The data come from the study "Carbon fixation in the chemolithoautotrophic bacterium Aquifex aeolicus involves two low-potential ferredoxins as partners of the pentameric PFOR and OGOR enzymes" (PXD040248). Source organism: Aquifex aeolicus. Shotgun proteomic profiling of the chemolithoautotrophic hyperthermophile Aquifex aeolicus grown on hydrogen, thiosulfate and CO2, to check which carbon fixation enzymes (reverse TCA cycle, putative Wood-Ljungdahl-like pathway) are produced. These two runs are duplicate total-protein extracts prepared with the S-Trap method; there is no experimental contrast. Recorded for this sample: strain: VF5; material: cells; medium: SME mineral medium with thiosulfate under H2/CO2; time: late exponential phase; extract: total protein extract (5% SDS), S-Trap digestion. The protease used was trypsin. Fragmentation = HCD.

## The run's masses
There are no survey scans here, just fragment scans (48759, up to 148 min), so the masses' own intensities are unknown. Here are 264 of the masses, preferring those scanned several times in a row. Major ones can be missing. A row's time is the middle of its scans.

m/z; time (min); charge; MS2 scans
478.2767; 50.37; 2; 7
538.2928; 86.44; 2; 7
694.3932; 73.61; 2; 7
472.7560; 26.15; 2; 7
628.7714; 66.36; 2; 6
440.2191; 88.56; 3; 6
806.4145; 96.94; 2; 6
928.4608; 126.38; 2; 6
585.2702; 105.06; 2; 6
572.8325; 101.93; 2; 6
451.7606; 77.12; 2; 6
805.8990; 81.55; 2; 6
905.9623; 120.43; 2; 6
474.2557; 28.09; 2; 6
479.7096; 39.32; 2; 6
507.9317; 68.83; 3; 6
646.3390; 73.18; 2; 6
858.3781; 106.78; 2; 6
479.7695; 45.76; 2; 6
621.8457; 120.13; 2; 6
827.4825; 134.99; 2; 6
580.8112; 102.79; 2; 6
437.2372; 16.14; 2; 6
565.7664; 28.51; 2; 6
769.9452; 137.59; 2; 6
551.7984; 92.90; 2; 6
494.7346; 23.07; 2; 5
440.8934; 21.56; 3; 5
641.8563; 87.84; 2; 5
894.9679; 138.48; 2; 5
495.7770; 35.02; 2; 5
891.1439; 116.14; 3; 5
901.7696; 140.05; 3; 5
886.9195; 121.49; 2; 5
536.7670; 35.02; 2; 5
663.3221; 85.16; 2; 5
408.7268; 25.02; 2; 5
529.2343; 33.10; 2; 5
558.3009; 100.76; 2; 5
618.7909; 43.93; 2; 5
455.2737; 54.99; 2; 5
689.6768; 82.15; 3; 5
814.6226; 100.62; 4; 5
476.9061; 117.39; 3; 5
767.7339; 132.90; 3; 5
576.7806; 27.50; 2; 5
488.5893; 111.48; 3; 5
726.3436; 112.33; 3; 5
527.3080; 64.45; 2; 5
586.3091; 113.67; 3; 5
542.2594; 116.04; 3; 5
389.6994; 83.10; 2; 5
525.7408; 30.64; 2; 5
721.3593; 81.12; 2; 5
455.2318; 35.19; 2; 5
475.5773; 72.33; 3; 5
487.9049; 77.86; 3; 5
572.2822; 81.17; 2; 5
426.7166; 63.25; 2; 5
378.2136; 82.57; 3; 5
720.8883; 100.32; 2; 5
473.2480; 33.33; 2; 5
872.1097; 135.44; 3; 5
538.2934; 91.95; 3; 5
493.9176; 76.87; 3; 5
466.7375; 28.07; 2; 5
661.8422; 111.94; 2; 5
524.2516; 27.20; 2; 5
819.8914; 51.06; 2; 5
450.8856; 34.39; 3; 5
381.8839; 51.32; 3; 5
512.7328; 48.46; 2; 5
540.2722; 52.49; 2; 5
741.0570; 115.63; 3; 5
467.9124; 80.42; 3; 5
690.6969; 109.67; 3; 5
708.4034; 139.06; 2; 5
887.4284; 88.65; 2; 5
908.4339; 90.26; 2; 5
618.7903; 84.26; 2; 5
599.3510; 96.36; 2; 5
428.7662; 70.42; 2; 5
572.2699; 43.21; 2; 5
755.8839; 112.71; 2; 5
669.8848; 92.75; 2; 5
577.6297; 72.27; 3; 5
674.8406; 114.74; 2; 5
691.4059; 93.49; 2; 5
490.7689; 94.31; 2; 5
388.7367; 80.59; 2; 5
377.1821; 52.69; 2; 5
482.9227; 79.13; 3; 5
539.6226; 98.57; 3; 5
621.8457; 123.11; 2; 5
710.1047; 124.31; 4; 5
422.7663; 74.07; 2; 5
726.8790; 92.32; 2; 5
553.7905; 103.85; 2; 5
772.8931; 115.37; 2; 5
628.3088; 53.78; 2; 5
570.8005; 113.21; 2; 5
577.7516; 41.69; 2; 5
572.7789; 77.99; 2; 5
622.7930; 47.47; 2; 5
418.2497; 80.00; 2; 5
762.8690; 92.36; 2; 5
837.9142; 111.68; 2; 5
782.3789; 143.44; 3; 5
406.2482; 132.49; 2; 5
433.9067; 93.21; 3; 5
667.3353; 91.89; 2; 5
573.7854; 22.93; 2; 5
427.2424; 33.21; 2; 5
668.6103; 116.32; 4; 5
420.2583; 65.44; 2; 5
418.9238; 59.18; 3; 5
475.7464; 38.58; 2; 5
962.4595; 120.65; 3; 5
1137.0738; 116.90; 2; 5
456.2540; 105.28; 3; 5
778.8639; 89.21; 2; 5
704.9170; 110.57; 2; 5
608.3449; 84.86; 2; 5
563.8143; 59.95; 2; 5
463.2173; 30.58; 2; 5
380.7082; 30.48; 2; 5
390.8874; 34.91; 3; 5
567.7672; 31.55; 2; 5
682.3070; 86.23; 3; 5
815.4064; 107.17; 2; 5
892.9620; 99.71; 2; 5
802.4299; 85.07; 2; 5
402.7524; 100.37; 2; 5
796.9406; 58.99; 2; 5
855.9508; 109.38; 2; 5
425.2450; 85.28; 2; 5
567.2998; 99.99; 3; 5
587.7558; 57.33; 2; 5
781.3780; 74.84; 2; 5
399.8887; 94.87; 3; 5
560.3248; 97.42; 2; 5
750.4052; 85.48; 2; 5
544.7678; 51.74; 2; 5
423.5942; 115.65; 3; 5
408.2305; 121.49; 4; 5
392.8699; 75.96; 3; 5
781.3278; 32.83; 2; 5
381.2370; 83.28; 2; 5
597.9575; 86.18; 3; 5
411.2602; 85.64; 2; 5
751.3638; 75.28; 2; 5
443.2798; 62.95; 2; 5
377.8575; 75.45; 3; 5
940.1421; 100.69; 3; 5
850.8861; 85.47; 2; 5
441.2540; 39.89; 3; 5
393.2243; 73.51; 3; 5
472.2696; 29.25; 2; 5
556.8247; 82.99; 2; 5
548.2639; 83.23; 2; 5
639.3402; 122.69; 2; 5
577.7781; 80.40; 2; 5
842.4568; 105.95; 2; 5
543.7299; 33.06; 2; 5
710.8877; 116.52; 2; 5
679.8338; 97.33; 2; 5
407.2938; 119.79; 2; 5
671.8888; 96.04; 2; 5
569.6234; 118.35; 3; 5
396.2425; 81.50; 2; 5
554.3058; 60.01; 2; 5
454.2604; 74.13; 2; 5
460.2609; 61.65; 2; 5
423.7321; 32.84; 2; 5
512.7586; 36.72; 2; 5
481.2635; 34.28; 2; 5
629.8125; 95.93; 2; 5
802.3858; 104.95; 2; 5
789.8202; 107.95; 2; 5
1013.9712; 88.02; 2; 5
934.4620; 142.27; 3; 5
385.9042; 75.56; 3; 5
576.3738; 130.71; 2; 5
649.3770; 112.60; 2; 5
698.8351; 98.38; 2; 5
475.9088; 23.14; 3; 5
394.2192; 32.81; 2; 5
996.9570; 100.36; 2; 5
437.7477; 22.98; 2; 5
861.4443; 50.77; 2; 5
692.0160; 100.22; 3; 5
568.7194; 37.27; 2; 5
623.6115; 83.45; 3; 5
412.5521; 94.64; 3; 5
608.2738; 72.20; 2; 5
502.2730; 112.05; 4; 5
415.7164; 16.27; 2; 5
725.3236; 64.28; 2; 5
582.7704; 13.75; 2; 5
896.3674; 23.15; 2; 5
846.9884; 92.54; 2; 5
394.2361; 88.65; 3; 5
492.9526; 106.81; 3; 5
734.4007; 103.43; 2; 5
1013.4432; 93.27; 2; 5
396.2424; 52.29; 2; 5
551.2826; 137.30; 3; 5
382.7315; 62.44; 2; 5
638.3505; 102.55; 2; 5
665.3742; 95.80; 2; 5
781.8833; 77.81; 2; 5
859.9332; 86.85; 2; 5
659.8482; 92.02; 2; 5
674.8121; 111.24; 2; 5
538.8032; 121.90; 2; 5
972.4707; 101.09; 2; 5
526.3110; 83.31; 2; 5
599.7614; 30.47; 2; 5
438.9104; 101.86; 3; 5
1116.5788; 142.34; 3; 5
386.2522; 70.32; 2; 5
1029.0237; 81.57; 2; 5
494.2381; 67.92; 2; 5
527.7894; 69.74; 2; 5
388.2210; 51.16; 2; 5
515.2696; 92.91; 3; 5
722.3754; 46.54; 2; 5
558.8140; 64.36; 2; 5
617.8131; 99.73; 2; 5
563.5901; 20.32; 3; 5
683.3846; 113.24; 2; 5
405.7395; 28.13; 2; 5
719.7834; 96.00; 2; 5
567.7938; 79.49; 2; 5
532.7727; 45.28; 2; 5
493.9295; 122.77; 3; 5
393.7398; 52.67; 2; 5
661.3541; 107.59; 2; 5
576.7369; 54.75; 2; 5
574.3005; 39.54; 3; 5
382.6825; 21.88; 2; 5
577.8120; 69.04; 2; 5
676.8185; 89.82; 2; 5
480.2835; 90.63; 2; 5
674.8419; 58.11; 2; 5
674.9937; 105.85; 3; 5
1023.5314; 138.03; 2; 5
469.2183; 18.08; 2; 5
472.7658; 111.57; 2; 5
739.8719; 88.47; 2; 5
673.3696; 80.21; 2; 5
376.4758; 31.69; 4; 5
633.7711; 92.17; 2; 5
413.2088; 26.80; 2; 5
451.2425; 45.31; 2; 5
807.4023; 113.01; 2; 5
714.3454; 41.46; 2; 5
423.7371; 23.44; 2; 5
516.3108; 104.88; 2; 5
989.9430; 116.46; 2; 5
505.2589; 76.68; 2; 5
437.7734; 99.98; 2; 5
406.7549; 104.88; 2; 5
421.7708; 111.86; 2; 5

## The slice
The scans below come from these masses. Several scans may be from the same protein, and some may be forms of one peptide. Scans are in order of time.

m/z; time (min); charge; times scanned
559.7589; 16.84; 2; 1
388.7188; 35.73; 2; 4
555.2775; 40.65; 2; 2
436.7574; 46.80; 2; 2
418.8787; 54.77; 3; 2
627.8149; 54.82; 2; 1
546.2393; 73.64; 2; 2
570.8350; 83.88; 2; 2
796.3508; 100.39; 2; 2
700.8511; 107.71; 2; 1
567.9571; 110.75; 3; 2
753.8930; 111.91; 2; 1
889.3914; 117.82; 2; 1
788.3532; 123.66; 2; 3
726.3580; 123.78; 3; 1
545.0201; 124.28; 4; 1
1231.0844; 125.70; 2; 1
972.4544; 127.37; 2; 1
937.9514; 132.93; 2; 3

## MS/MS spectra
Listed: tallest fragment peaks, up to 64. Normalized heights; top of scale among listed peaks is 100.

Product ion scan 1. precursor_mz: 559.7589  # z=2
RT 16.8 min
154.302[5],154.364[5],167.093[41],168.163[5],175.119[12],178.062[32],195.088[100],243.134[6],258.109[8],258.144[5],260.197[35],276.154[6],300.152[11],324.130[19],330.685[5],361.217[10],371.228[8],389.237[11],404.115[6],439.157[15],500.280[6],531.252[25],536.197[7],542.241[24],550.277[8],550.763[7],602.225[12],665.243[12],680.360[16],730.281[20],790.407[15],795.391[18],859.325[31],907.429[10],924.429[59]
Best candidate: GHEDYQEIK
Confidence: almost certain
Source protein: UDP-N-acetylmuramoyl-L-alanyl-D-glutamate--2,6-diaminopimelate ligase (murE, O67631)
Fragment assignments:
154.302[5] (?),154.364[5] (?),167.093[41] (a2),168.163[5] (?),175.119[12] (?),178.062[32] (?),195.088[100] (b2),243.134[6] (internal EI),258.109[8] (internal QE),258.144[5] (?),260.197[35] (y2),276.154[6] (?),300.152[11] (?),324.130[19] (b3),330.685[5] (?),361.217[10] (?),371.228[8] (y3-18),389.237[11] (y3),404.115[6] (?),439.157[15] (b4),500.280[6] (y4-17),531.252[25] (y8^2+),536.197[7] (internal EDYQ),542.241[24] (?),550.277[8] (?),550.763[7] (precursor-18^2+),602.225[12] (b5),665.243[12] (?),680.360[16] (y5),730.281[20] (b6),790.407[15] (?),795.391[18] (y6),859.325[31] (b7),907.429[10] (?),924.429[59] (y7)

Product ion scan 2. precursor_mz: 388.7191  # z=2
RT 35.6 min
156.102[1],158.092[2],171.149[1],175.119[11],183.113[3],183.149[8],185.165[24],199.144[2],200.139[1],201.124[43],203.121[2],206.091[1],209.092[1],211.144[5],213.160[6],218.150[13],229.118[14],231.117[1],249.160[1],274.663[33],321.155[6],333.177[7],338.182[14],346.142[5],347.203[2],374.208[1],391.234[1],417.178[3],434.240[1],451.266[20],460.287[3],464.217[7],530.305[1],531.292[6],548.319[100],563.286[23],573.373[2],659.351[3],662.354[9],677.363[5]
Best candidate: KAIDMAK
Confidence: less likely
Could also be: SDILATR via the M+1 peak, less likely
Source protein: UDP-N-acetylmuramoyl-L-alanyl-D-glutamate--2,6-diaminopimelate ligase (murE, O67631), if the peptide is right
Fragment assignments (first sequence):
156.102[1] (?),158.092[2] (?),171.149[1] (?),175.119[11] (?),183.113[3] (b2-17),183.149[8] (?),185.165[24] (?),199.144[2] (?),200.139[1] (b2),201.124[43] (y2-17),203.121[2] (?),206.091[1] (?),209.092[1] (?),211.144[5] (?),213.160[6] (?),218.150[13] (y2),229.118[14] (?),231.117[1] (?),249.160[1] (?),274.663[33] (?),321.155[6] (?),333.177[7] (?),338.182[14] (?),346.142[5] (?),347.203[2] (?),374.208[1] (?),391.234[1] (?),417.178[3] (?),434.240[1] (?),451.266[20] (?),460.287[3] (?),464.217[7] (y4),530.305[1] (?),531.292[6] (?),548.319[100] (?),563.286[23] (?),573.373[2] (?),659.351[3] (?),662.354[9] (?),677.363[5] (?)

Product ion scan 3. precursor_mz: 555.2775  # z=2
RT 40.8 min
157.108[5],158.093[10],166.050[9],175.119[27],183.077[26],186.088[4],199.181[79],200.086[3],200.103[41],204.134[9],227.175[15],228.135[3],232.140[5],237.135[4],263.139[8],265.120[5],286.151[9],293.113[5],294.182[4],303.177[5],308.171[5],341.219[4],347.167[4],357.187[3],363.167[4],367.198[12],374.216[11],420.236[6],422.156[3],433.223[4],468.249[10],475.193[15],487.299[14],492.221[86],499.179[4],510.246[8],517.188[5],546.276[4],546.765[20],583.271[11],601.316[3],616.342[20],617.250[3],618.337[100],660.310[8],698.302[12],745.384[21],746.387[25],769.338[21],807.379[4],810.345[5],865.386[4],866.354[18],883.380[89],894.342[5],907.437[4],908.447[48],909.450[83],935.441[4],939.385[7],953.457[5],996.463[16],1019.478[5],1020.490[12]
Best candidate: IINADDTYGK
Confidence: almost certain
Source protein: UDP-N-acetylmuramoyl-L-alanyl-D-glutamate--2,6-diaminopimelate ligase (murE, O67631)
Fragment assignments:
157.108[5] (?),158.093[10] (?),166.050[9] (?),175.119[27] (?),183.077[26] (?),186.088[4] (?),199.181[79] (a2),200.086[3] (?),200.103[41] (?),204.134[9] (y2),227.175[15] (b2),228.135[3] (?),232.140[5] (?),237.135[4] (?),263.139[8] (?),265.120[5] (?),286.151[9] (?),293.113[5] (?),294.182[4] (?),303.177[5] (?),308.171[5] (?),341.219[4] (b3),347.167[4] (?),357.187[3] (?),363.167[4] (?),367.198[12] (y3),374.216[11] (?),420.236[6] (?),422.156[3] (?),433.223[4] (?),468.249[10] (y4),475.193[15] (?),487.299[14] (?),492.221[86] (?),499.179[4] (?),510.246[8] (?),517.188[5] (?),546.276[4] (precursor-18^2+),546.765[20] (precursor-17^2+),583.271[11] (y5),601.316[3] (?),616.342[20] (?),617.250[3] (?),618.337[100] (?),660.310[8] (?),698.302[12] (y6),745.384[21] (?),746.387[25] (?),769.338[21] (y7),807.379[4] (?),810.345[5] (?),865.386[4] (?),866.354[18] (y8-17),883.380[89] (y8),894.342[5] (?),907.437[4] (?),908.447[48] (?),909.450[83] (?),935.441[4] (?),939.385[7] (?),953.457[5] (?),996.463[16] (y9),1019.478[5] (?),1020.490[12] (?)
Probably co-isolated: AQYEEIAQR (2+), giving y1 175.119, b2 200.103, y2 303.177, b3 363.167, y3 374.216, y4 487.299, y5 616.342, y6 745.384, y7 908.447

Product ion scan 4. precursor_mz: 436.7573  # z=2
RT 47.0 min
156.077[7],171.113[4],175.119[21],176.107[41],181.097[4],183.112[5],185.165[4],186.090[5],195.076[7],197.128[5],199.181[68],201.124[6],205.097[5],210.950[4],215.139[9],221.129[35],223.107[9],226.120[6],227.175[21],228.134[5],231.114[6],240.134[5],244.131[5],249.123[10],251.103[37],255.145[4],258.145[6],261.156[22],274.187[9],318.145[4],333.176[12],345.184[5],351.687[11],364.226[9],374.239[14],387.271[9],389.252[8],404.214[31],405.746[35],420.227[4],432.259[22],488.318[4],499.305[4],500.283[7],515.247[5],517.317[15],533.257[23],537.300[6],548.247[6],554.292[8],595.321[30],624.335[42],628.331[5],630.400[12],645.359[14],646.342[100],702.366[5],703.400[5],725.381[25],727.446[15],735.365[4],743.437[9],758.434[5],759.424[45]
Best candidate: ILLEAGEK
Confidence: almost certain
Source protein: UDP-N-acetylmuramoyl-L-alanyl-D-glutamate--2,6-diaminopimelate ligase (murE, O67631)
Fragment assignments:
156.077[7] (?),171.113[4] (?),175.119[21] (?),176.107[41] (?),181.097[4] (?),183.112[5] (?),185.165[4] (?),186.090[5] (?),195.076[7] (?),197.128[5] (?),199.181[68] (a2),201.124[6] (?),205.097[5] (?),210.950[4] (?),215.139[9] (?),221.129[35] (?),223.107[9] (?),226.120[6] (?),227.175[21] (b2),228.134[5] (?),231.114[6] (?),240.134[5] (?),244.131[5] (?),249.123[10] (?),251.103[37] (?),255.145[4] (?),258.145[6] (y2-18),261.156[22] (?),274.187[9] (?),318.145[4] (?),333.176[12] (y3),345.184[5] (?),351.687[11] (?),364.226[9] (?),374.239[14] (?),387.271[9] (?),389.252[8] (?),404.214[31] (y4),405.746[35] (?),420.227[4] (?),432.259[22] (?),488.318[4] (?),499.305[4] (?),500.283[7] (?),515.247[5] (y5-18),517.317[15] (?),533.257[23] (y5),537.300[6] (?),548.247[6] (?),554.292[8] (?),595.321[30] (?),624.335[42] (?),628.331[5] (y6-18),630.400[12] (?),645.359[14] (?),646.342[100] (y6),702.366[5] (?),703.400[5] (?),725.381[25] (?),727.446[15] (?),735.365[4] (?),743.437[9] (?),758.434[5] (?),759.424[45] (y7)
Probably co-isolated: FTSYLNK (2+), giving b2 249.123, y2 261.156, y3 374.239, y4 537.300, y5 624.335, y6 725.381

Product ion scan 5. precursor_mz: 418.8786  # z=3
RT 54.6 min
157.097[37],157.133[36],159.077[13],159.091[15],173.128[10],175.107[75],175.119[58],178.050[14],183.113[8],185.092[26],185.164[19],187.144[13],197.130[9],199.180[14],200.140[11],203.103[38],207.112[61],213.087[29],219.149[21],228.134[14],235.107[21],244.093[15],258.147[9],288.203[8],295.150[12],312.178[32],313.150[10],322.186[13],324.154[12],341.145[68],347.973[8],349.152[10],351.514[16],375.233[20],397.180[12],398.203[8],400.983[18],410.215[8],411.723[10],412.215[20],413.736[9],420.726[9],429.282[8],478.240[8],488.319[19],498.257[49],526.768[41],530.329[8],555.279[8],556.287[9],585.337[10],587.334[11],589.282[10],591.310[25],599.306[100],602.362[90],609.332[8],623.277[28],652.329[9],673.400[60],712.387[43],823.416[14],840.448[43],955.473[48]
Best candidate: TTPDQITWHR
Confidence: almost certain
Source protein: UDP-N-acetylmuramoyl-L-alanyl-D-glutamate--2,6-diaminopimelate ligase (murE, O67631)
Fragment assignments:
157.097[37] (?),157.133[36] (?),159.077[13] (?),159.091[15] (W immonium),173.128[10] (?),175.107[75] (a2),175.119[58] (y1),178.050[14] (?),183.113[8] (?),185.092[26] (b2-18),185.164[19] (?),187.144[13] (?),197.130[9] (?),199.180[14] (?),200.140[11] (?),203.103[38] (b2),207.112[61] (?),213.087[29] (internal PD),219.149[21] (?),228.134[14] (?),235.107[21] (?),244.093[15] (internal DQ),258.147[9] (?),288.203[8] (?),295.150[12] (y2-17),312.178[32] (y2),313.150[10] (?),322.186[13] (?),324.154[12] (?),341.145[68] (internal PDQ),347.973[8] (?),349.152[10] (?),351.514[16] (y8^3+),375.233[20] (?),397.180[12] (?),398.203[8] (?),400.983[18] (?),410.215[8] (?),411.723[10] (y6-18^2+),412.215[20] (y6-17^2+),413.736[9] (?),420.726[9] (y6^2+),429.282[8] (?),478.240[8] (y7^2+),488.319[19] (?),498.257[49] (y3),526.768[41] (y8^2+),530.329[8] (?),555.279[8] (internal PDQIT),556.287[9] (?),585.337[10] (?),587.334[11] (?),589.282[10] (?),591.310[25] (?),599.306[100] (y4),602.362[90] (?),609.332[8] (?),623.277[28] (?),652.329[9] (?),673.400[60] (?),712.387[43] (y5),823.416[14] (y6-17),840.448[43] (y6),955.473[48] (y7)

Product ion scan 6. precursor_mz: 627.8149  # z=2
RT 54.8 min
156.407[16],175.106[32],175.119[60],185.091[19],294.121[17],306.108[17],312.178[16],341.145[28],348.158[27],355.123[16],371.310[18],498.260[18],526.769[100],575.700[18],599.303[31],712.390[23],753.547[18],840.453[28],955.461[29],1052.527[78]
The same neutral mass as scan 5, at another charge and at about the same time. The peaks in common include that scan's y1, y2, y3, y4, y5, y6, y7 and y8^2+.
Best candidate: TTPDQITWHR
Confidence: almost certain
Source protein: UDP-N-acetylmuramoyl-L-alanyl-D-glutamate--2,6-diaminopimelate ligase (murE, O67631)
Fragment assignments:
156.407[16] (?),175.106[32] (a2),175.119[60] (y1),185.091[19] (b2-18),294.121[17] (?),306.108[17] (?),312.178[16] (y2),341.145[28] (internal PDQ),348.158[27] (?),355.123[16] (?),371.310[18] (?),498.260[18] (y3),526.769[100] (y8^2+),575.700[18] (?),599.303[31] (y4),712.390[23] (y5),753.547[18] (?),840.453[28] (y6),955.461[29] (y7),1052.527[78] (y8)

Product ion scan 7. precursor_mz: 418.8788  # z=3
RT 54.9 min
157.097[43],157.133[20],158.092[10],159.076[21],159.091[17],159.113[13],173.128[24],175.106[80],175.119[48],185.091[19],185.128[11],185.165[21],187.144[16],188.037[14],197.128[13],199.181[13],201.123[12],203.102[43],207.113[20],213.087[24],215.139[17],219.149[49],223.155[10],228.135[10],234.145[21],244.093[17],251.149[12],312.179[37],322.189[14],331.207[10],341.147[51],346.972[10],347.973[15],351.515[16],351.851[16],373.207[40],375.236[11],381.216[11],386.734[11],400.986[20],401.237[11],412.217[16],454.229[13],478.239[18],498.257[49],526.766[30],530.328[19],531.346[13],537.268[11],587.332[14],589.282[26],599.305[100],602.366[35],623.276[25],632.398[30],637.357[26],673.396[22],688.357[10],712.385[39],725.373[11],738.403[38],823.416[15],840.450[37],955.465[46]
The same precursor as scan 5 and at about the same time. Recurring here: scan 5's y3, y4, y5, y6, y7, y7^2+, y8^2+ and y8^3+.
Best candidate: TTPDQITWHR
Confidence: almost certain
Source protein: UDP-N-acetylmuramoyl-L-alanyl-D-glutamate--2,6-diaminopimelate ligase (murE, O67631)
Fragment assignments:
157.097[43] (?),157.133[20] (?),158.092[10] (y1-17),159.076[21] (?),159.091[17] (W immonium),159.113[13] (?),173.128[24] (?),175.106[80] (a2),175.119[48] (y1),185.091[19] (b2-18),185.128[11] (?),185.165[21] (?),187.144[16] (?),188.037[14] (?),197.128[13] (?),199.181[13] (?),201.123[12] (?),203.102[43] (b2),207.113[20] (?),213.087[24] (?),215.139[17] (?),219.149[49] (?),223.155[10] (?),228.135[10] (?),234.145[21] (?),244.093[17] (?),251.149[12] (?),312.179[37] (y2),322.189[14] (?),331.207[10] (?),341.147[51] (internal PDQ),346.972[10] (?),347.973[15] (?),351.515[16] (y8^3+),351.851[16] (y8^3+ 13C),373.207[40] (?),375.236[11] (?),381.216[11] (?),386.734[11] (?),400.986[20] (?),401.237[11] (?),412.217[16] (y6-17^2+),454.229[13] (internal PDQI),478.239[18] (y7^2+),498.257[49] (y3),526.766[30] (y8^2+),530.328[19] (?),531.346[13] (?),537.268[11] (?),587.332[14] (?),589.282[26] (?),599.305[100] (y4),602.366[35] (?),623.276[25] (?),632.398[30] (?),637.357[26] (?),673.396[22] (?),688.357[10] (?),712.385[39] (y5),725.373[11] (?),738.403[38] (?),823.416[15] (y6-17),840.450[37] (y6),955.465[46] (y7)

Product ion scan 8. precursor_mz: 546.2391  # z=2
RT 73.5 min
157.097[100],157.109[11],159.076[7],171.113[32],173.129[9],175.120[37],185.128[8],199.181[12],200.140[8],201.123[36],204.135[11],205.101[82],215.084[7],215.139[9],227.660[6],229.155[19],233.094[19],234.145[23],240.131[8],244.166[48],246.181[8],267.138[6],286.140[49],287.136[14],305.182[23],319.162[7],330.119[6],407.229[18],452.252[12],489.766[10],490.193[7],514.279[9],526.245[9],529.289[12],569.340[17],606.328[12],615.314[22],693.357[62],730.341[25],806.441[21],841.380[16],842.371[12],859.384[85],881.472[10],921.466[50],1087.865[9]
Best candidate: TMEDYFASK
Confidence: almost certain
Source protein: UDP-N-acetylmuramoyl-L-alanyl-D-glutamate--2,6-diaminopimelate ligase (murE, O67631)
Fragment assignments:
157.097[100] (?),157.109[11] (?),159.076[7] (?),171.113[32] (?),173.129[9] (?),175.120[37] (?),185.128[8] (?),199.181[12] (?),200.140[8] (?),201.123[36] (?),204.135[11] (?),205.101[82] (a2),215.084[7] (b2-18),215.139[9] (?),227.660[6] (?),229.155[19] (?),233.094[19] (b2),234.145[23] (y2),240.131[8] (?),244.166[48] (?),246.181[8] (?),267.138[6] (?),286.140[49] (?),287.136[14] (?),305.182[23] (y3),319.162[7] (?),330.119[6] (?),407.229[18] (?),452.252[12] (y4),489.766[10] (?),490.193[7] (?),514.279[9] (?),526.245[9] (?),529.289[12] (?),569.340[17] (?),606.328[12] (?),615.314[22] (y5),693.357[62] (?),730.341[25] (y6),806.441[21] (?),841.380[16] (y7-18),842.371[12] (?),859.384[85] (y7),881.472[10] (?),921.466[50] (?),1087.865[9] (?)
Probably co-isolated: GIDISAQYPK (2+), giving b2 171.113, y2 244.166, b3 286.140, y3 407.229, y5 606.328, y6 693.357, y7 806.441, y8 921.466

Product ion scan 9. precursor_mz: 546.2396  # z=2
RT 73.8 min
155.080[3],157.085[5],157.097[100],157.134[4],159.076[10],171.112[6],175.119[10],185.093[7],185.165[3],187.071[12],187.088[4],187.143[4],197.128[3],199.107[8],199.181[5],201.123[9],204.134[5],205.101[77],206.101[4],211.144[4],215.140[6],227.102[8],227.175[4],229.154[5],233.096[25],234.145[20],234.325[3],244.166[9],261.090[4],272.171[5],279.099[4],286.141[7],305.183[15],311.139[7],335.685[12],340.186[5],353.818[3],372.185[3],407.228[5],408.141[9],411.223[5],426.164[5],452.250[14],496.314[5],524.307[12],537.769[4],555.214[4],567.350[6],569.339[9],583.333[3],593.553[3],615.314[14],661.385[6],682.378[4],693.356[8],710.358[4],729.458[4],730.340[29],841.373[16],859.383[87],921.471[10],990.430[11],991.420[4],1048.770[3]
Same precursor as scan 8 and at about the same time. The peaks in common include that scan's b2, y2, y3, y4, y5, y6 and y7.
Best candidate: TMEDYFASK
Confidence: almost certain
Source protein: UDP-N-acetylmuramoyl-L-alanyl-D-glutamate--2,6-diaminopimelate ligase (murE, O67631)
Fragment assignments:
155.080[3] (?),157.085[5] (?),157.097[100] (?),157.134[4] (?),159.076[10] (internal AS),171.112[6] (?),175.119[10] (?),185.093[7] (?),185.165[3] (?),187.071[12] (?),187.088[4] (?),187.143[4] (?),197.128[3] (?),199.107[8] (?),199.181[5] (?),201.123[9] (?),204.134[5] (?),205.101[77] (a2),206.101[4] (a2 13C),211.144[4] (?),215.140[6] (?),227.102[8] (?),227.175[4] (?),229.154[5] (?),233.096[25] (b2),234.145[20] (y2),234.325[3] (?),244.166[9] (?),261.090[4] (internal ME),272.171[5] (?),279.099[4] (internal DY),286.141[7] (?),305.183[15] (y3),311.139[7] (internal YF),335.685[12] (?),340.186[5] (?),353.818[3] (?),372.185[3] (?),407.228[5] (?),408.141[9] (internal EDY),411.223[5] (?),426.164[5] (internal DYF),452.250[14] (y4),496.314[5] (?),524.307[12] (?),537.769[4] (?),555.214[4] (?),567.350[6] (?),569.339[9] (?),583.333[3] (?),593.553[3] (?),615.314[14] (y5),661.385[6] (?),682.378[4] (?),693.356[8] (?),710.358[4] (?),729.458[4] (?),730.340[29] (y6),841.373[16] (y7-18),859.383[87] (y7),921.471[10] (?),990.430[11] (y8),991.420[4] (?),1048.770[3] (?)
Probably co-isolated: GIDISAQYPK (2+), giving b2 171.112, y2 244.166, b3 286.141, y3 407.228, y6 693.356, y8 921.471

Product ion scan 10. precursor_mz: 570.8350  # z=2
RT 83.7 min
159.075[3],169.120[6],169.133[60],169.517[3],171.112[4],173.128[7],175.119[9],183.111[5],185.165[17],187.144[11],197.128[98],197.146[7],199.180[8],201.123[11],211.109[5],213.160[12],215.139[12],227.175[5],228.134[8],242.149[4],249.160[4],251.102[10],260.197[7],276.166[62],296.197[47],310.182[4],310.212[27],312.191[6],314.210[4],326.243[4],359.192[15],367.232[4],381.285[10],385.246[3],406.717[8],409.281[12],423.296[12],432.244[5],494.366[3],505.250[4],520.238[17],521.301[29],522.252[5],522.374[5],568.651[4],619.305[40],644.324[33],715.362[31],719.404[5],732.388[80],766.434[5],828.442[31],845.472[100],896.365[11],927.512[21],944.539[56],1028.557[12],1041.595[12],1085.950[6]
Best candidate: VPVIIVEDTR
Confidence: almost certain
Source protein: UDP-N-acetylmuramoyl-L-alanyl-D-glutamate--2,6-diaminopimelate ligase (murE, O67631)
Fragment assignments:
159.075[3] (?),169.120[6] (?),169.133[60] (a2),169.517[3] (?),171.112[4] (?),173.128[7] (?),175.119[9] (y1),183.111[5] (?),185.165[17] (internal VI-28),187.144[11] (?),197.128[98] (b2),197.146[7] (?),199.180[8] (internal II-28),201.123[11] (?),211.109[5] (?),213.160[12] (internal VI),215.139[12] (?),227.175[5] (internal II),228.134[8] (?),242.149[4] (?),249.160[4] (?),251.102[10] (?),260.197[7] (?),276.166[62] (y2),296.197[47] (b3),310.182[4] (?),310.212[27] (internal PVI),312.191[6] (?),314.210[4] (?),326.243[4] (internal VII),359.192[15] (?),367.232[4] (?),381.285[10] (a4),385.246[3] (?),406.717[8] (?),409.281[12] (b4),423.296[12] (internal PVII),432.244[5] (?),494.366[3] (?),505.250[4] (?),520.238[17] (y4),521.301[29] (y9^2+),522.252[5] (?),522.374[5] (?),568.651[4] (?),619.305[40] (y5),644.324[33] (?),715.362[31] (y6-17),719.404[5] (?),732.388[80] (y6),766.434[5] (?),828.442[31] (y7-17),845.472[100] (y7),896.365[11] (?),927.512[21] (y8-17),944.539[56] (y8),1028.557[12] (?),1041.595[12] (y9),1085.950[6] (?)
Probably co-isolated: ITVIAPDGDLK (2+), giving b2 215.139, y2 260.197, b3 314.210, y4 432.244, y6 644.324, y10 1028.557

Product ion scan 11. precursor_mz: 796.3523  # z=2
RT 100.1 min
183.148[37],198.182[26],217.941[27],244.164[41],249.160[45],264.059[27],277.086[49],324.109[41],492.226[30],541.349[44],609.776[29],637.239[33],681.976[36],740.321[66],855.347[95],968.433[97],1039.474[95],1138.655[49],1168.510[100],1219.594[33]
Best candidate: YLM(ox)EALDAYDSER
Confidence: highly likely
Source protein: Beta sliding clamp (dnaN, O67725)
Fragment assignments:
183.148[37] (?),198.182[26] (?),217.941[27] (?),244.164[41] (?),249.160[45] (a2),264.059[27] (?),277.086[49] (internal M(ox)E),324.109[41] (?),492.226[30] (?),541.349[44] (?),609.776[29] (?),637.239[33] (?),681.976[36] (?),740.321[66] (y6),855.347[95] (y7),968.433[97] (y8),1039.474[95] (y9),1138.655[49] (?),1168.510[100] (y10),1219.594[33] (?)

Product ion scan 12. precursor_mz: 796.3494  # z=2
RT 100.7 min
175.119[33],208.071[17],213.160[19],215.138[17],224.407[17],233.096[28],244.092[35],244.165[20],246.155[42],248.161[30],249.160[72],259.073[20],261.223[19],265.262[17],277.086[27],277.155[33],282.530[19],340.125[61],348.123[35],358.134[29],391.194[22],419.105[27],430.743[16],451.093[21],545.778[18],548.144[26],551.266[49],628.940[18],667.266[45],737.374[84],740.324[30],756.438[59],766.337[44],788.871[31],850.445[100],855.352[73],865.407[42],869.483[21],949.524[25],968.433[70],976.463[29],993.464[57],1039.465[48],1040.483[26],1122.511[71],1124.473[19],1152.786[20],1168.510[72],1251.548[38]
Same precursor as scan 11. Recurring here: scan 11's y6, y7, y8, y9 and y10.
Best candidate: YLM(ox)EALDAYDSER
Confidence: almost certain
Source protein: Beta sliding clamp (dnaN, O67725)
Fragment assignments:
175.119[33] (y1),208.071[17] (?),213.160[19] (?),215.138[17] (?),224.407[17] (?),233.096[28] (?),244.092[35] (?),244.165[20] (?),246.155[42] (?),248.161[30] (?),249.160[72] (a2),259.073[20] (?),261.223[19] (?),265.262[17] (?),277.086[27] (?),277.155[33] (b2),282.530[19] (?),340.125[61] (?),348.123[35] (internal M(ox)EA),358.134[29] (?),391.194[22] (y3),419.105[27] (?),430.743[16] (?),451.093[21] (?),545.778[18] (?),548.144[26] (?),551.266[49] (?),628.940[18] (?),667.266[45] (?),737.374[84] (?),740.324[30] (y6),756.438[59] (?),766.337[44] (?),788.871[31] (?),850.445[100] (?),855.352[73] (y7),865.407[42] (?),869.483[21] (?),949.524[25] (?),968.433[70] (y8),976.463[29] (?),993.464[57] (?),1039.465[48] (y9),1040.483[26] (?),1122.511[71] (?),1124.473[19] (?),1152.786[20] (?),1168.510[72] (y10),1251.548[38] (y11-64)

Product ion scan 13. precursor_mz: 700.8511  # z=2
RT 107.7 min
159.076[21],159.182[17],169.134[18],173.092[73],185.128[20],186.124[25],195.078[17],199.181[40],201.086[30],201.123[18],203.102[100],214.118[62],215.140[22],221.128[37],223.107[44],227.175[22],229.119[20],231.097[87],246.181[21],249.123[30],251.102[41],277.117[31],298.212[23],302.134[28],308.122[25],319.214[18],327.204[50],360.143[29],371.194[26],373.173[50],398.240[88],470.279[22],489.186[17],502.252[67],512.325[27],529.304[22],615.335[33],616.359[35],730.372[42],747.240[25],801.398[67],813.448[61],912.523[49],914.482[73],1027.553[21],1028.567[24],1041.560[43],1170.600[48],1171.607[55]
Best candidate: TEEEVIYNLYK
Confidence: highly likely
Source protein: ABC transporter (MsbA subfamily) (abcT13, O67511)
Fragment assignments:
159.076[21] (?),159.182[17] (?),169.134[18] (?),173.092[73] (?),185.128[20] (?),186.124[25] (?),195.078[17] (?),199.181[40] (?),201.086[30] (?),201.123[18] (?),203.102[100] (a2),214.118[62] (?),215.140[22] (?),221.128[37] (?),223.107[44] (?),227.175[22] (?),229.119[20] (?),231.097[87] (b2),246.181[21] (?),249.123[30] (?),251.102[41] (?),277.117[31] (?),298.212[23] (?),302.134[28] (?),308.122[25] (?),319.214[18] (?),327.204[50] (?),360.143[29] (b3),371.194[26] (?),373.173[50] (?),398.240[88] (?),470.279[22] (?),489.186[17] (b4),502.252[67] (?),512.325[27] (?),529.304[22] (?),615.335[33] (?),616.359[35] (?),730.372[42] (?),747.240[25] (?),801.398[67] (?),813.448[61] (y6),912.523[49] (y7),914.482[73] (?),1027.553[21] (?),1028.567[24] (?),1041.560[43] (y8),1170.600[48] (y9),1171.607[55] (y9 13C)

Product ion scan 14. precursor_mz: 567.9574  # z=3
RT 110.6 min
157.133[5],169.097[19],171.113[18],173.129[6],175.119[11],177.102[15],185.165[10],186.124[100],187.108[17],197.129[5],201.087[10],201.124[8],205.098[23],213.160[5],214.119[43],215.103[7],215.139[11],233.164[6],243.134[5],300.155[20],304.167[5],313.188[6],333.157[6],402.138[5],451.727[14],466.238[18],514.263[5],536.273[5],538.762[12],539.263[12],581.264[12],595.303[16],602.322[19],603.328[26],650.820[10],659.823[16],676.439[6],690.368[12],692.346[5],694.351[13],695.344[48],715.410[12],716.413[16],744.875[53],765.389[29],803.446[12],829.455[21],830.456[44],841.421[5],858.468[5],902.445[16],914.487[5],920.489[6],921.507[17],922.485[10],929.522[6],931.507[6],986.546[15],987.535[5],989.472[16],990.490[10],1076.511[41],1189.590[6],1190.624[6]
Best candidate: NVVAEISSHALDQYR
Confidence: almost certain
Source protein: UDP-N-acetylmuramoyl-L-alanyl-D-glutamate--2,6-diaminopimelate ligase (murE, O67631)
Fragment assignments:
157.133[5] (?),169.097[19] (?),171.113[18] (internal VA),173.129[6] (internal IS-28),175.119[11] (y1),177.102[15] (?),185.165[10] (?),186.124[100] (a2),187.108[17] (?),197.129[5] (?),201.087[10] (internal AE),201.124[8] (internal IS),205.098[23] (?),213.160[5] (?),214.119[43] (b2),215.103[7] (?),215.139[11] (internal EI-28),233.164[6] (?),243.134[5] (internal EI),300.155[20] (internal VAE),304.167[5] (?),313.188[6] (b3),333.157[6] (?),402.138[5] (?),451.727[14] (y7^2+),466.238[18] (y3),514.263[5] (?),536.273[5] (?),538.762[12] (y9^2+),539.263[12] (y9^2+ 13C),581.264[12] (y4),595.303[16] (y10^2+),602.322[19] (?),603.328[26] (?),650.820[10] (y11-18^2+),659.823[16] (y11^2+),676.439[6] (?),690.368[12] (?),692.346[5] (?),694.351[13] (y5),695.344[48] (y12^2+),715.410[12] (?),716.413[16] (?),744.875[53] (y13^2+),765.389[29] (y6),803.446[12] (?),829.455[21] (?),830.456[44] (?),841.421[5] (?),858.468[5] (?),902.445[16] (y7),914.487[5] (?),920.489[6] (?),921.507[17] (?),922.485[10] (?),929.522[6] (?),931.507[6] (?),986.546[15] (?),987.535[5] (?),989.472[16] (y8),990.490[10] (b10-18),1076.511[41] (y9),1189.590[6] (y10),1190.624[6] (?)
Probably co-isolated: FGVNLNELAR (2+), giving b2 205.098, b3 304.167, y5 602.322, y6 715.410, y7 829.455

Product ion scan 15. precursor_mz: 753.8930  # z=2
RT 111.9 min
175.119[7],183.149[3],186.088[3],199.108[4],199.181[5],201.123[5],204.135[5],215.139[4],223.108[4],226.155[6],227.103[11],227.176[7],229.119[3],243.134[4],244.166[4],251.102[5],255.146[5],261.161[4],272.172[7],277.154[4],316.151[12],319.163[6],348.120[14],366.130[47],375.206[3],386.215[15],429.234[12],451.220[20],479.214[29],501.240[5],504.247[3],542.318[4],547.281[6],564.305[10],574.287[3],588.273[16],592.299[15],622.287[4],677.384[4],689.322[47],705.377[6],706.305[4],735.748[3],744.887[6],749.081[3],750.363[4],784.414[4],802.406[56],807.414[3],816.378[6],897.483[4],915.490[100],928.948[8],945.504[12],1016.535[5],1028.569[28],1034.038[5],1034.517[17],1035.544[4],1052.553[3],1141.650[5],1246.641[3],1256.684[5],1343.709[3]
Best candidate: YSDLIILTSDNPR
Confidence: almost certain
Source protein: UDP-N-acetylmuramoyl-L-alanyl-D-glutamate--2,6-diaminopimelate ligase (murE, O67631)
Fragment assignments:
175.119[7] (y1),183.149[3] (?),186.088[3] (?),199.108[4] (?),199.181[5] (internal LI-28),201.123[5] (internal DL-28),204.135[5] (?),215.139[4] (internal LT),223.108[4] (a2),226.155[6] (?),227.103[11] (?),227.176[7] (internal LI),229.119[3] (internal DL),243.134[4] (?),244.166[4] (?),251.102[5] (b2),255.146[5] (y2-17),261.161[4] (?),272.172[7] (y2),277.154[4] (?),316.151[12] (internal SDL),319.163[6] (?),348.120[14] (b3-18),366.130[47] (b3),375.206[3] (?),386.215[15] (y3),429.234[12] (internal SDLI),451.220[20] (a4),479.214[29] (b4),501.240[5] (y4),504.247[3] (?),542.318[4] (?),547.281[6] (?),564.305[10] (a5),574.287[3] (b5-18),588.273[16] (y5),592.299[15] (b5),622.287[4] (?),677.384[4] (a6),689.322[47] (y6),705.377[6] (b6),706.305[4] (?),735.748[3] (?),744.887[6] (precursor-18^2+),749.081[3] (?),750.363[4] (?),784.414[4] (?),802.406[56] (y7),807.414[3] (?),816.378[6] (?),897.483[4] (y8-18),915.490[100] (y8),928.948[8] (?),945.504[12] (?),1016.535[5] (?),1028.569[28] (y9),1034.038[5] (?),1034.517[17] (?),1035.544[4] (?),1052.553[3] (?),1141.650[5] (y10),1246.641[3] (?),1256.684[5] (y11),1343.709[3] (y12)

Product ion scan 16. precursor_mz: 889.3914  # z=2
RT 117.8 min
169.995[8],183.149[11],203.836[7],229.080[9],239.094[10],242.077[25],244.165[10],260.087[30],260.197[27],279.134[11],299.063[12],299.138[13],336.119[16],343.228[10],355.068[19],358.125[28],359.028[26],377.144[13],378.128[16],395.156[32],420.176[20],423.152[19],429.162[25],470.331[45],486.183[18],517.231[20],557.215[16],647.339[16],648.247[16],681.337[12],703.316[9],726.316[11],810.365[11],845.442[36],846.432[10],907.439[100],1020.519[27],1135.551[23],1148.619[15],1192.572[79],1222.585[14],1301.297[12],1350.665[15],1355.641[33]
Best candidate: GSDYYGDLPEEYEIK
Confidence: almost certain
Source protein: Aminodeoxychorismate lyase (pabC, O67538)
Fragment assignments:
169.995[8] (?),183.149[11] (?),203.836[7] (?),229.080[9] (?),239.094[10] (?),242.077[25] (b3-18),244.165[10] (?),260.087[30] (b3),260.197[27] (y2),279.134[11] (?),299.063[12] (?),299.138[13] (?),336.119[16] (internal YGD),343.228[10] (?),355.068[19] (?),358.125[28] (?),359.028[26] (?),377.144[13] (?),378.128[16] (?),395.156[32] (a4),420.176[20] (?),423.152[19] (b4),429.162[25] (?),470.331[45] (?),486.183[18] (?),517.231[20] (?),557.215[16] (?),647.339[16] (?),648.247[16] (internal PEEYE),681.337[12] (?),703.316[9] (?),726.316[11] (?),810.365[11] (?),845.442[36] (?),846.432[10] (?),907.439[100] (y7),1020.519[27] (y8),1135.551[23] (y9),1148.619[15] (?),1192.572[79] (y10),1222.585[14] (?),1301.297[12] (?),1350.665[15] (?),1355.641[33] (y11)

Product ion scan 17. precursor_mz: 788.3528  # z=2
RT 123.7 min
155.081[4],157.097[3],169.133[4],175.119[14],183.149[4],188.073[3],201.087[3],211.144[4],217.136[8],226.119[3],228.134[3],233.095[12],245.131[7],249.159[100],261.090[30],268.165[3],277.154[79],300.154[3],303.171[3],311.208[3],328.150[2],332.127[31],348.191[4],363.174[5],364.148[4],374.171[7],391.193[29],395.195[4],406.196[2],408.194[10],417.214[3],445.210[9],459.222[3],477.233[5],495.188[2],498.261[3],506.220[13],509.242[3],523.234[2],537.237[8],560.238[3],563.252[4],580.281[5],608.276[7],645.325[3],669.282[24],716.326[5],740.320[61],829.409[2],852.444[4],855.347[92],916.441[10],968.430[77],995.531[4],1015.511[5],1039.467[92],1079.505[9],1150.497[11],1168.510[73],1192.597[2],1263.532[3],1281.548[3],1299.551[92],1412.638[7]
Against scan 12, the neutral mass is about 15.99 Da lighter. Recurring here: that scan's b2, y1, y3, y6, y7, y8, y9 and y10.
Best candidate: YLMEALDAYDSER
Confidence: almost certain
Source protein: Beta sliding clamp (dnaN, O67725)
Fragment assignments:
155.081[4] (?),157.097[3] (?),169.133[4] (?),175.119[14] (y1),183.149[4] (?),188.073[3] (?),201.087[3] (internal EA),211.144[4] (?),217.136[8] (internal LM-28),226.119[3] (?),228.134[3] (?),233.095[12] (internal ME-28),245.131[7] (internal LM),249.159[100] (a2),261.090[30] (internal ME),268.165[3] (?),277.154[79] (b2),300.154[3] (internal ALD),303.171[3] (?),311.208[3] (?),328.150[2] (?),332.127[31] (internal MEA),348.191[4] (?),363.174[5] (?),364.148[4] (?),374.171[7] (internal LME),391.193[29] (y3),395.195[4] (?),406.196[2] (?),408.194[10] (b3),417.214[3] (?),445.210[9] (internal LMEA),459.222[3] (?),477.233[5] (?),495.188[2] (?),498.261[3] (?),506.220[13] (y4),509.242[3] (a4),523.234[2] (?),537.237[8] (b4),560.238[3] (?),563.252[4] (?),580.281[5] (a5),608.276[7] (b5),645.325[3] (?),669.282[24] (y5),716.326[5] (?),740.320[61] (y6),829.409[2] (?),852.444[4] (?),855.347[92] (y7),916.441[10] (?),968.430[77] (y8),995.531[4] (?),1015.511[5] (?),1039.467[92] (y9),1079.505[9] (?),1150.497[11] (y10-18),1168.510[73] (y10),1192.597[2] (?),1263.532[3] (?),1281.548[3] (y11-18),1299.551[92] (y11),1412.638[7] (y12)
Probably co-isolated: GVAGPLYSISAYTM(ox)K (2+), giving b2 157.097, b3 228.134, y3 395.195, y6 716.326, y7 829.409, y8 916.441, y9 1079.505, y10 1192.597

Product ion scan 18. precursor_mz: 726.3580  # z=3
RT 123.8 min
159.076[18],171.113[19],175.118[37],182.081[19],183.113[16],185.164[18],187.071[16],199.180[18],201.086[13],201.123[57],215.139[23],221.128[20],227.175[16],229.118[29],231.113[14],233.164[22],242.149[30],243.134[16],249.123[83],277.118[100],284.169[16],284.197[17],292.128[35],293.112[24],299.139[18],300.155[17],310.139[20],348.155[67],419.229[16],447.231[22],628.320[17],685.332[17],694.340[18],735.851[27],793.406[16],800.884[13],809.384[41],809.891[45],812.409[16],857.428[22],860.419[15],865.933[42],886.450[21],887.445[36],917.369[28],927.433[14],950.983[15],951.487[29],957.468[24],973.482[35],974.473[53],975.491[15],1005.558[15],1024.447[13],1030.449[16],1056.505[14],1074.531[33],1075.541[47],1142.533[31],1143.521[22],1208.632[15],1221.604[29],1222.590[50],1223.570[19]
Best candidate: FEAVLFTNLSQDHLDYHK
Confidence: almost certain
Source protein: UDP-N-acetylmuramoyl-L-alanyl-D-glutamate--2,6-diaminopimelate ligase (murE, O67631)
Fragment assignments:
159.076[18] (?),171.113[19] (?),175.118[37] (?),182.081[19] (?),183.113[16] (?),185.164[18] (?),187.071[16] (?),199.180[18] (?),201.086[13] (?),201.123[57] (?),215.139[23] (?),221.128[20] (?),227.175[16] (?),229.118[29] (?),231.113[14] (?),233.164[22] (?),242.149[30] (?),243.134[16] (?),249.123[83] (a2),277.118[100] (b2),284.169[16] (y2),284.197[17] (internal AVL),292.128[35] (?),293.112[24] (?),299.139[18] (?),300.155[17] (internal EAV),310.139[20] (?),348.155[67] (b3),419.229[16] (a4),447.231[22] (b4),628.320[17] (?),685.332[17] (y11^2+),694.340[18] (?),735.851[27] (y12^2+),793.406[16] (?),800.884[13] (y13-17^2+),809.384[41] (y13^2+),809.891[45] (y13^2+ 13C),812.409[16] (y6),857.428[22] (y14-17^2+),860.419[15] (?),865.933[42] (b15^2+),886.450[21] (?),887.445[36] (?),917.369[28] (?),927.433[14] (y7),950.983[15] (y16^2+),951.487[29] (y16^2+ 13C),957.468[24] (?),973.482[35] (?),974.473[53] (?),975.491[15] (?),1005.558[15] (?),1024.447[13] (?),1030.449[16] (?),1056.505[14] (?),1074.531[33] (?),1075.541[47] (?),1142.533[31] (y9),1143.521[22] (?),1208.632[15] (?),1221.604[29] (?),1222.590[50] (?),1223.570[19] (?)

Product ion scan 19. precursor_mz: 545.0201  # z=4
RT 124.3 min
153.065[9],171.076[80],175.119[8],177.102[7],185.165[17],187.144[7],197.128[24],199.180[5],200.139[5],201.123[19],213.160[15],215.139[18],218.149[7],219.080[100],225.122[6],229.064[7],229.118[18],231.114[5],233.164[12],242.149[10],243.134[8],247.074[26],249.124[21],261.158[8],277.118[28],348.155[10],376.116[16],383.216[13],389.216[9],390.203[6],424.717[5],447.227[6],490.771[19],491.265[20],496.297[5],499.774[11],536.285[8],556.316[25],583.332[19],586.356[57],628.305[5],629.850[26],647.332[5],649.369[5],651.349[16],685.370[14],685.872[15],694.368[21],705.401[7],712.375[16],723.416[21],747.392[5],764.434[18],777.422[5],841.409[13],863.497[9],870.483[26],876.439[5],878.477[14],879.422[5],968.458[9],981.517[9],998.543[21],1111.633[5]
Same neutral mass as scan 18, in a different charge state. Shared peaks include that scan's b2, b3 and b4.
Best candidate: FEAVLFTNLSQDHLDYHK
Confidence: about even
Source protein: UDP-N-acetylmuramoyl-L-alanyl-D-glutamate--2,6-diaminopimelate ligase (murE, O67631), if the peptide is right
Fragment assignments:
153.065[9] (?),171.076[80] (?),175.119[8] (?),177.102[7] (?),185.165[17] (?),187.144[7] (?),197.128[24] (?),199.180[5] (?),200.139[5] (?),201.123[19] (?),213.160[15] (?),215.139[18] (?),218.149[7] (?),219.080[100] (?),225.122[6] (?),229.064[7] (?),229.118[18] (?),231.114[5] (?),233.164[12] (?),242.149[10] (?),243.134[8] (?),247.074[26] (?),249.124[21] (a2),261.158[8] (?),277.118[28] (b2),348.155[10] (b3),376.116[16] (?),383.216[13] (?),389.216[9] (?),390.203[6] (?),424.717[5] (?),447.227[6] (b4),490.771[19] (?),491.265[20] (?),496.297[5] (?),499.774[11] (?),536.285[8] (?),556.316[25] (?),583.332[19] (?),586.356[57] (?),628.305[5] (y10^2+),629.850[26] (?),647.332[5] (?),649.369[5] (?),651.349[16] (?),685.370[14] (?),685.872[15] (?),694.368[21] (?),705.401[7] (?),712.375[16] (?),723.416[21] (?),747.392[5] (?),764.434[18] (?),777.422[5] (?),841.409[13] (?),863.497[9] (?),870.483[26] (?),876.439[5] (?),878.477[14] (?),879.422[5] (?),968.458[9] (?),981.517[9] (?),998.543[21] (?),1111.633[5] (?)
Probably co-isolated: DMEFIQFHPTGLAK (3+), giving y2 218.149, b2 247.074, b3 376.116, y6 586.356, y7 723.416, y8 870.483, y9 998.543, y10 1111.633

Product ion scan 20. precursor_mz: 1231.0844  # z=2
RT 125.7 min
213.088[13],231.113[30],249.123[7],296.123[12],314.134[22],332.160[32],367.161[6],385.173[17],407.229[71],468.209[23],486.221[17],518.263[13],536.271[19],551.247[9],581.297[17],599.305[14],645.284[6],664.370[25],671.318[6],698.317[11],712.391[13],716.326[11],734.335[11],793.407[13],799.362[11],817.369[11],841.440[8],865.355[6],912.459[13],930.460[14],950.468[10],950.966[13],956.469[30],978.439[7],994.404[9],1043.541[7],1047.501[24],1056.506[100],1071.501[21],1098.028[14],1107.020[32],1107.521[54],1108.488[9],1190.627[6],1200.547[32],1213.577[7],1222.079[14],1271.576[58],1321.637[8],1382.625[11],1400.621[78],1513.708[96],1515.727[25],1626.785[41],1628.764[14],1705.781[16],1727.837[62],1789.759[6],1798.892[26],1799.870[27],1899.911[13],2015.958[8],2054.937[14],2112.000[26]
Best candidate: FTTPDTATLLEAEDYEKEPYK
Confidence: almost certain
Source protein: Beta sliding clamp (dnaN, O67725)
Fragment assignments:
213.088[13] (internal PD),231.113[30] (b2-18),249.123[7] (b2),296.123[12] (internal TPD-18),314.134[22] (internal TPD),332.160[32] (b3-18),367.161[6] (?),385.173[17] (internal PDTA),407.229[71] (y3),468.209[23] (?),486.221[17] (internal PDTAT),518.263[13] (y4-18),536.271[19] (y4),551.247[9] (?),581.297[17] (?),599.305[14] (internal PDTATL),645.284[6] (b6-18),664.370[25] (y5),671.318[6] (?),698.317[11] (?),712.391[13] (?),716.326[11] (b7-18),734.335[11] (b7),793.407[13] (y6),799.362[11] (?),817.369[11] (b8-18),841.440[8] (?),865.355[6] (?),912.459[13] (?),930.460[14] (b9-18),950.468[10] (y16^2+),950.966[13] (y16^2+ 13C),956.469[30] (y7),978.439[7] (?),994.404[9] (?),1043.541[7] (b10-18),1047.501[24] (y18-18^2+),1056.506[100] (y18^2+),1071.501[21] (y8),1098.028[14] (y19-18^2+),1107.020[32] (y19^2+),1107.521[54] (y19^2+ 13C),1108.488[9] (?),1190.627[6] (?),1200.547[32] (y9),1213.577[7] (?),1222.079[14] (precursor-18^2+),1271.576[58] (y10),1321.637[8] (?),1382.625[11] (y11-18),1400.621[78] (y11),1513.708[96] (y12),1515.727[25] (?),1626.785[41] (y13),1628.764[14] (?),1705.781[16] (?),1727.837[62] (y14),1789.759[6] (?),1798.892[26] (y15),1799.870[27] (?),1899.911[13] (y16),2015.958[8] (?),2054.937[14] (b18),2112.000[26] (y18)

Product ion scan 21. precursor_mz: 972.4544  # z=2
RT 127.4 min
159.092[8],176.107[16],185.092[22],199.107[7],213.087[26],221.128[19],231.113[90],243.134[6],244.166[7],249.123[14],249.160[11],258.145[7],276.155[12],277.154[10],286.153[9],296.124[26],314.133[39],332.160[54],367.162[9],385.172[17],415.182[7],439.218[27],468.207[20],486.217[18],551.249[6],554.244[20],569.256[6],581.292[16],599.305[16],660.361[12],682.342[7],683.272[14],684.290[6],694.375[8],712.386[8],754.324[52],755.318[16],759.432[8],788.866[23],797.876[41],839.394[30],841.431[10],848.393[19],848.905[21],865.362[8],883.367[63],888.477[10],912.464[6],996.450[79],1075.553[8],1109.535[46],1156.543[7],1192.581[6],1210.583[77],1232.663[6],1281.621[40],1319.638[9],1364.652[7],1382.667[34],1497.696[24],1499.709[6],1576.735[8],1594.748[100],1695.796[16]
Against scan 20, the neutral mass is about 517.26 Da lighter. Recurring here: scan 20's b2. Moved by the same mass: scan 20's y7 to 439.218 (y3 here), y8 to 554.244 (y4 here), y10 to 754.324 (y6 here), y11 to 883.367 (y7 here), y12 to 996.450 (y8 here).
Best candidate: FTTPDTATLLEAEDYEK
Confidence: highly likely
Source protein: Beta sliding clamp (dnaN, O67725)
Fragment assignments:
159.092[8] (?),176.107[16] (?),185.092[22] (internal PD-28),199.107[7] (internal TP),213.087[26] (internal PD),221.128[19] (a2),231.113[90] (b2-18),243.134[6] (internal LE),244.166[7] (?),249.123[14] (b2),249.160[11] (?),258.145[7] (y2-18),276.155[12] (y2),277.154[10] (?),286.153[9] (?),296.124[26] (internal TPD-18),314.133[39] (internal TPD),332.160[54] (b3-18),367.162[9] (?),385.172[17] (internal PDTA),415.182[7] (internal TTPD),439.218[27] (y3),468.207[20] (?),486.217[18] (internal PDTAT),551.249[6] (?),554.244[20] (y4),569.256[6] (?),581.292[16] (?),599.305[16] (internal PDTATL),660.361[12] (?),682.342[7] (?),683.272[14] (?),684.290[6] (?),694.375[8] (?),712.386[8] (?),754.324[52] (y6),755.318[16] (?),759.432[8] (?),788.866[23] (y14-18^2+),797.876[41] (y14^2+),839.394[30] (y15-18^2+),841.431[10] (?),848.393[19] (y15^2+),848.905[21] (?),865.362[8] (y7-18),883.367[63] (y7),888.477[10] (?),912.464[6] (?),996.450[79] (y8),1075.553[8] (?),1109.535[46] (y9),1156.543[7] (?),1192.581[6] (y10-18),1210.583[77] (y10),1232.663[6] (?),1281.621[40] (y11),1319.638[9] (?),1364.652[7] (y12-18),1382.667[34] (y12),1497.696[24] (y13),1499.709[6] (?),1576.735[8] (y14-18),1594.748[100] (y14),1695.796[16] (y15)

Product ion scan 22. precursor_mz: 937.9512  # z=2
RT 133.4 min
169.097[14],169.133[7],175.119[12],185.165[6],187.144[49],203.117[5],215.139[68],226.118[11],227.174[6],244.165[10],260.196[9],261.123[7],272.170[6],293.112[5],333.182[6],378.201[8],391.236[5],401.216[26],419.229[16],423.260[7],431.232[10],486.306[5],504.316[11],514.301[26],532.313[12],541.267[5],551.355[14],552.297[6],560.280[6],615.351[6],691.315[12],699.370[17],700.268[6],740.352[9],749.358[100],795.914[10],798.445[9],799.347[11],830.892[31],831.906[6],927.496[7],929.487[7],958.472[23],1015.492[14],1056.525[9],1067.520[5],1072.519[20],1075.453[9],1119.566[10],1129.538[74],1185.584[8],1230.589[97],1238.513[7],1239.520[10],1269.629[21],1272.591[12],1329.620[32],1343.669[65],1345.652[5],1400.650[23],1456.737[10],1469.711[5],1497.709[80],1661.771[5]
Best candidate: TLYPAGSEEEVFEYLK
Confidence: highly likely
Source protein: Response regulatory domain-containing protein (aq_601, O66860)
Fragment assignments:
169.097[14] (internal PA),169.133[7] (?),175.119[12] (?),185.165[6] (?),187.144[49] (a2),203.117[5] (?),215.139[68] (b2),226.118[11] (internal PAG),227.174[6] (?),244.165[10] (?),260.196[9] (y2),261.123[7] (internal YP),272.170[6] (?),293.112[5] (internal EY),333.182[6] (?),378.201[8] (b3),391.236[5] (?),401.216[26] (?),419.229[16] (?),423.260[7] (y3),431.232[10] (?),486.306[5] (?),504.316[11] (?),514.301[26] (?),532.313[12] (?),541.267[5] (?),551.355[14] (?),552.297[6] (y4),560.280[6] (?),615.351[6] (?),691.315[12] (?),699.370[17] (y5),700.268[6] (?),740.352[9] (y13-18^2+),749.358[100] (y13^2+),795.914[10] (?),798.445[9] (y6),799.347[11] (?),830.892[31] (y14^2+),831.906[6] (?),927.496[7] (?),929.487[7] (?),958.472[23] (?),1015.492[14] (?),1056.525[9] (y8),1067.520[5] (?),1072.519[20] (?),1075.453[9] (?),1119.566[10] (?),1129.538[74] (?),1185.584[8] (?),1230.589[97] (?),1238.513[7] (?),1239.520[10] (?),1269.629[21] (?),1272.591[12] (y10),1329.620[32] (y11),1343.669[65] (?),1345.652[5] (?),1400.650[23] (y12),1456.737[10] (?),1469.711[5] (?),1497.709[80] (y13),1661.771[5] (?)

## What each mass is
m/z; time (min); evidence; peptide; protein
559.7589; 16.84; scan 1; GHEDYQEIK; murE
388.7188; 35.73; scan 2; KAIDMAK (only a guess); murE, if the peptide is right
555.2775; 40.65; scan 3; IINADDTYGK; murE
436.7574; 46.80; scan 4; ILLEAGEK; murE
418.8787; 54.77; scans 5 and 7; TTPDQITWHR; murE
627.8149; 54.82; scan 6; TTPDQITWHR; murE
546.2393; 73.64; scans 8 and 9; TMEDYFASK; murE
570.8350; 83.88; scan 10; VPVIIVEDTR; murE
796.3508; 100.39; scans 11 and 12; YLM(ox)EALDAYDSER; dnaN
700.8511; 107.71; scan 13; TEEEVIYNLYK; abcT13
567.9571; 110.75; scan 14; NVVAEISSHALDQYR; murE
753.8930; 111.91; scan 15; YSDLIILTSDNPR; murE
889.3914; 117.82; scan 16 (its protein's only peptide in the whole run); GSDYYGDLPEEYEIK; pabC (rests on one peptide)
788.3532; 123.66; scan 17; YLMEALDAYDSER; dnaN
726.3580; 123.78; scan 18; FEAVLFTNLSQDHLDYHK; murE
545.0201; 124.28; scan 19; FEAVLFTNLSQDHLDYHK (uncertain); murE, if the peptide is right
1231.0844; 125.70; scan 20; FTTPDTATLLEAEDYEKEPYK; dnaN
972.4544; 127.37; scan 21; FTTPDTATLLEAEDYEK; dnaN
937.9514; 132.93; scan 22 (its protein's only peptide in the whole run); TLYPAGSEEEVFEYLK; Response regulatory domain-containing protein (O66860) (rests on one peptide)

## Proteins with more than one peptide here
- Scans 1, 3, 4, 5, 6, 7, 8, 9, 10, 14, 15 and 18: 9 peptides of UDP-N-acetylmuramoyl-L-alanyl-D-glutamate--2,6-diaminopimelate ligase (murE, O67631). These scans cover residues 74-83, 122-129, 150-159, 171-185, 191-217, 230-239, 387-399 and 449-457 of its 482 residues. Scans 2 and 19 may belong here too.
- Scans 11, 12, 17, 20 and 21: 3 peptides of Beta sliding clamp (dnaN, O67725). These scans cover residues 318-330 and 335-355 of its 363 residues.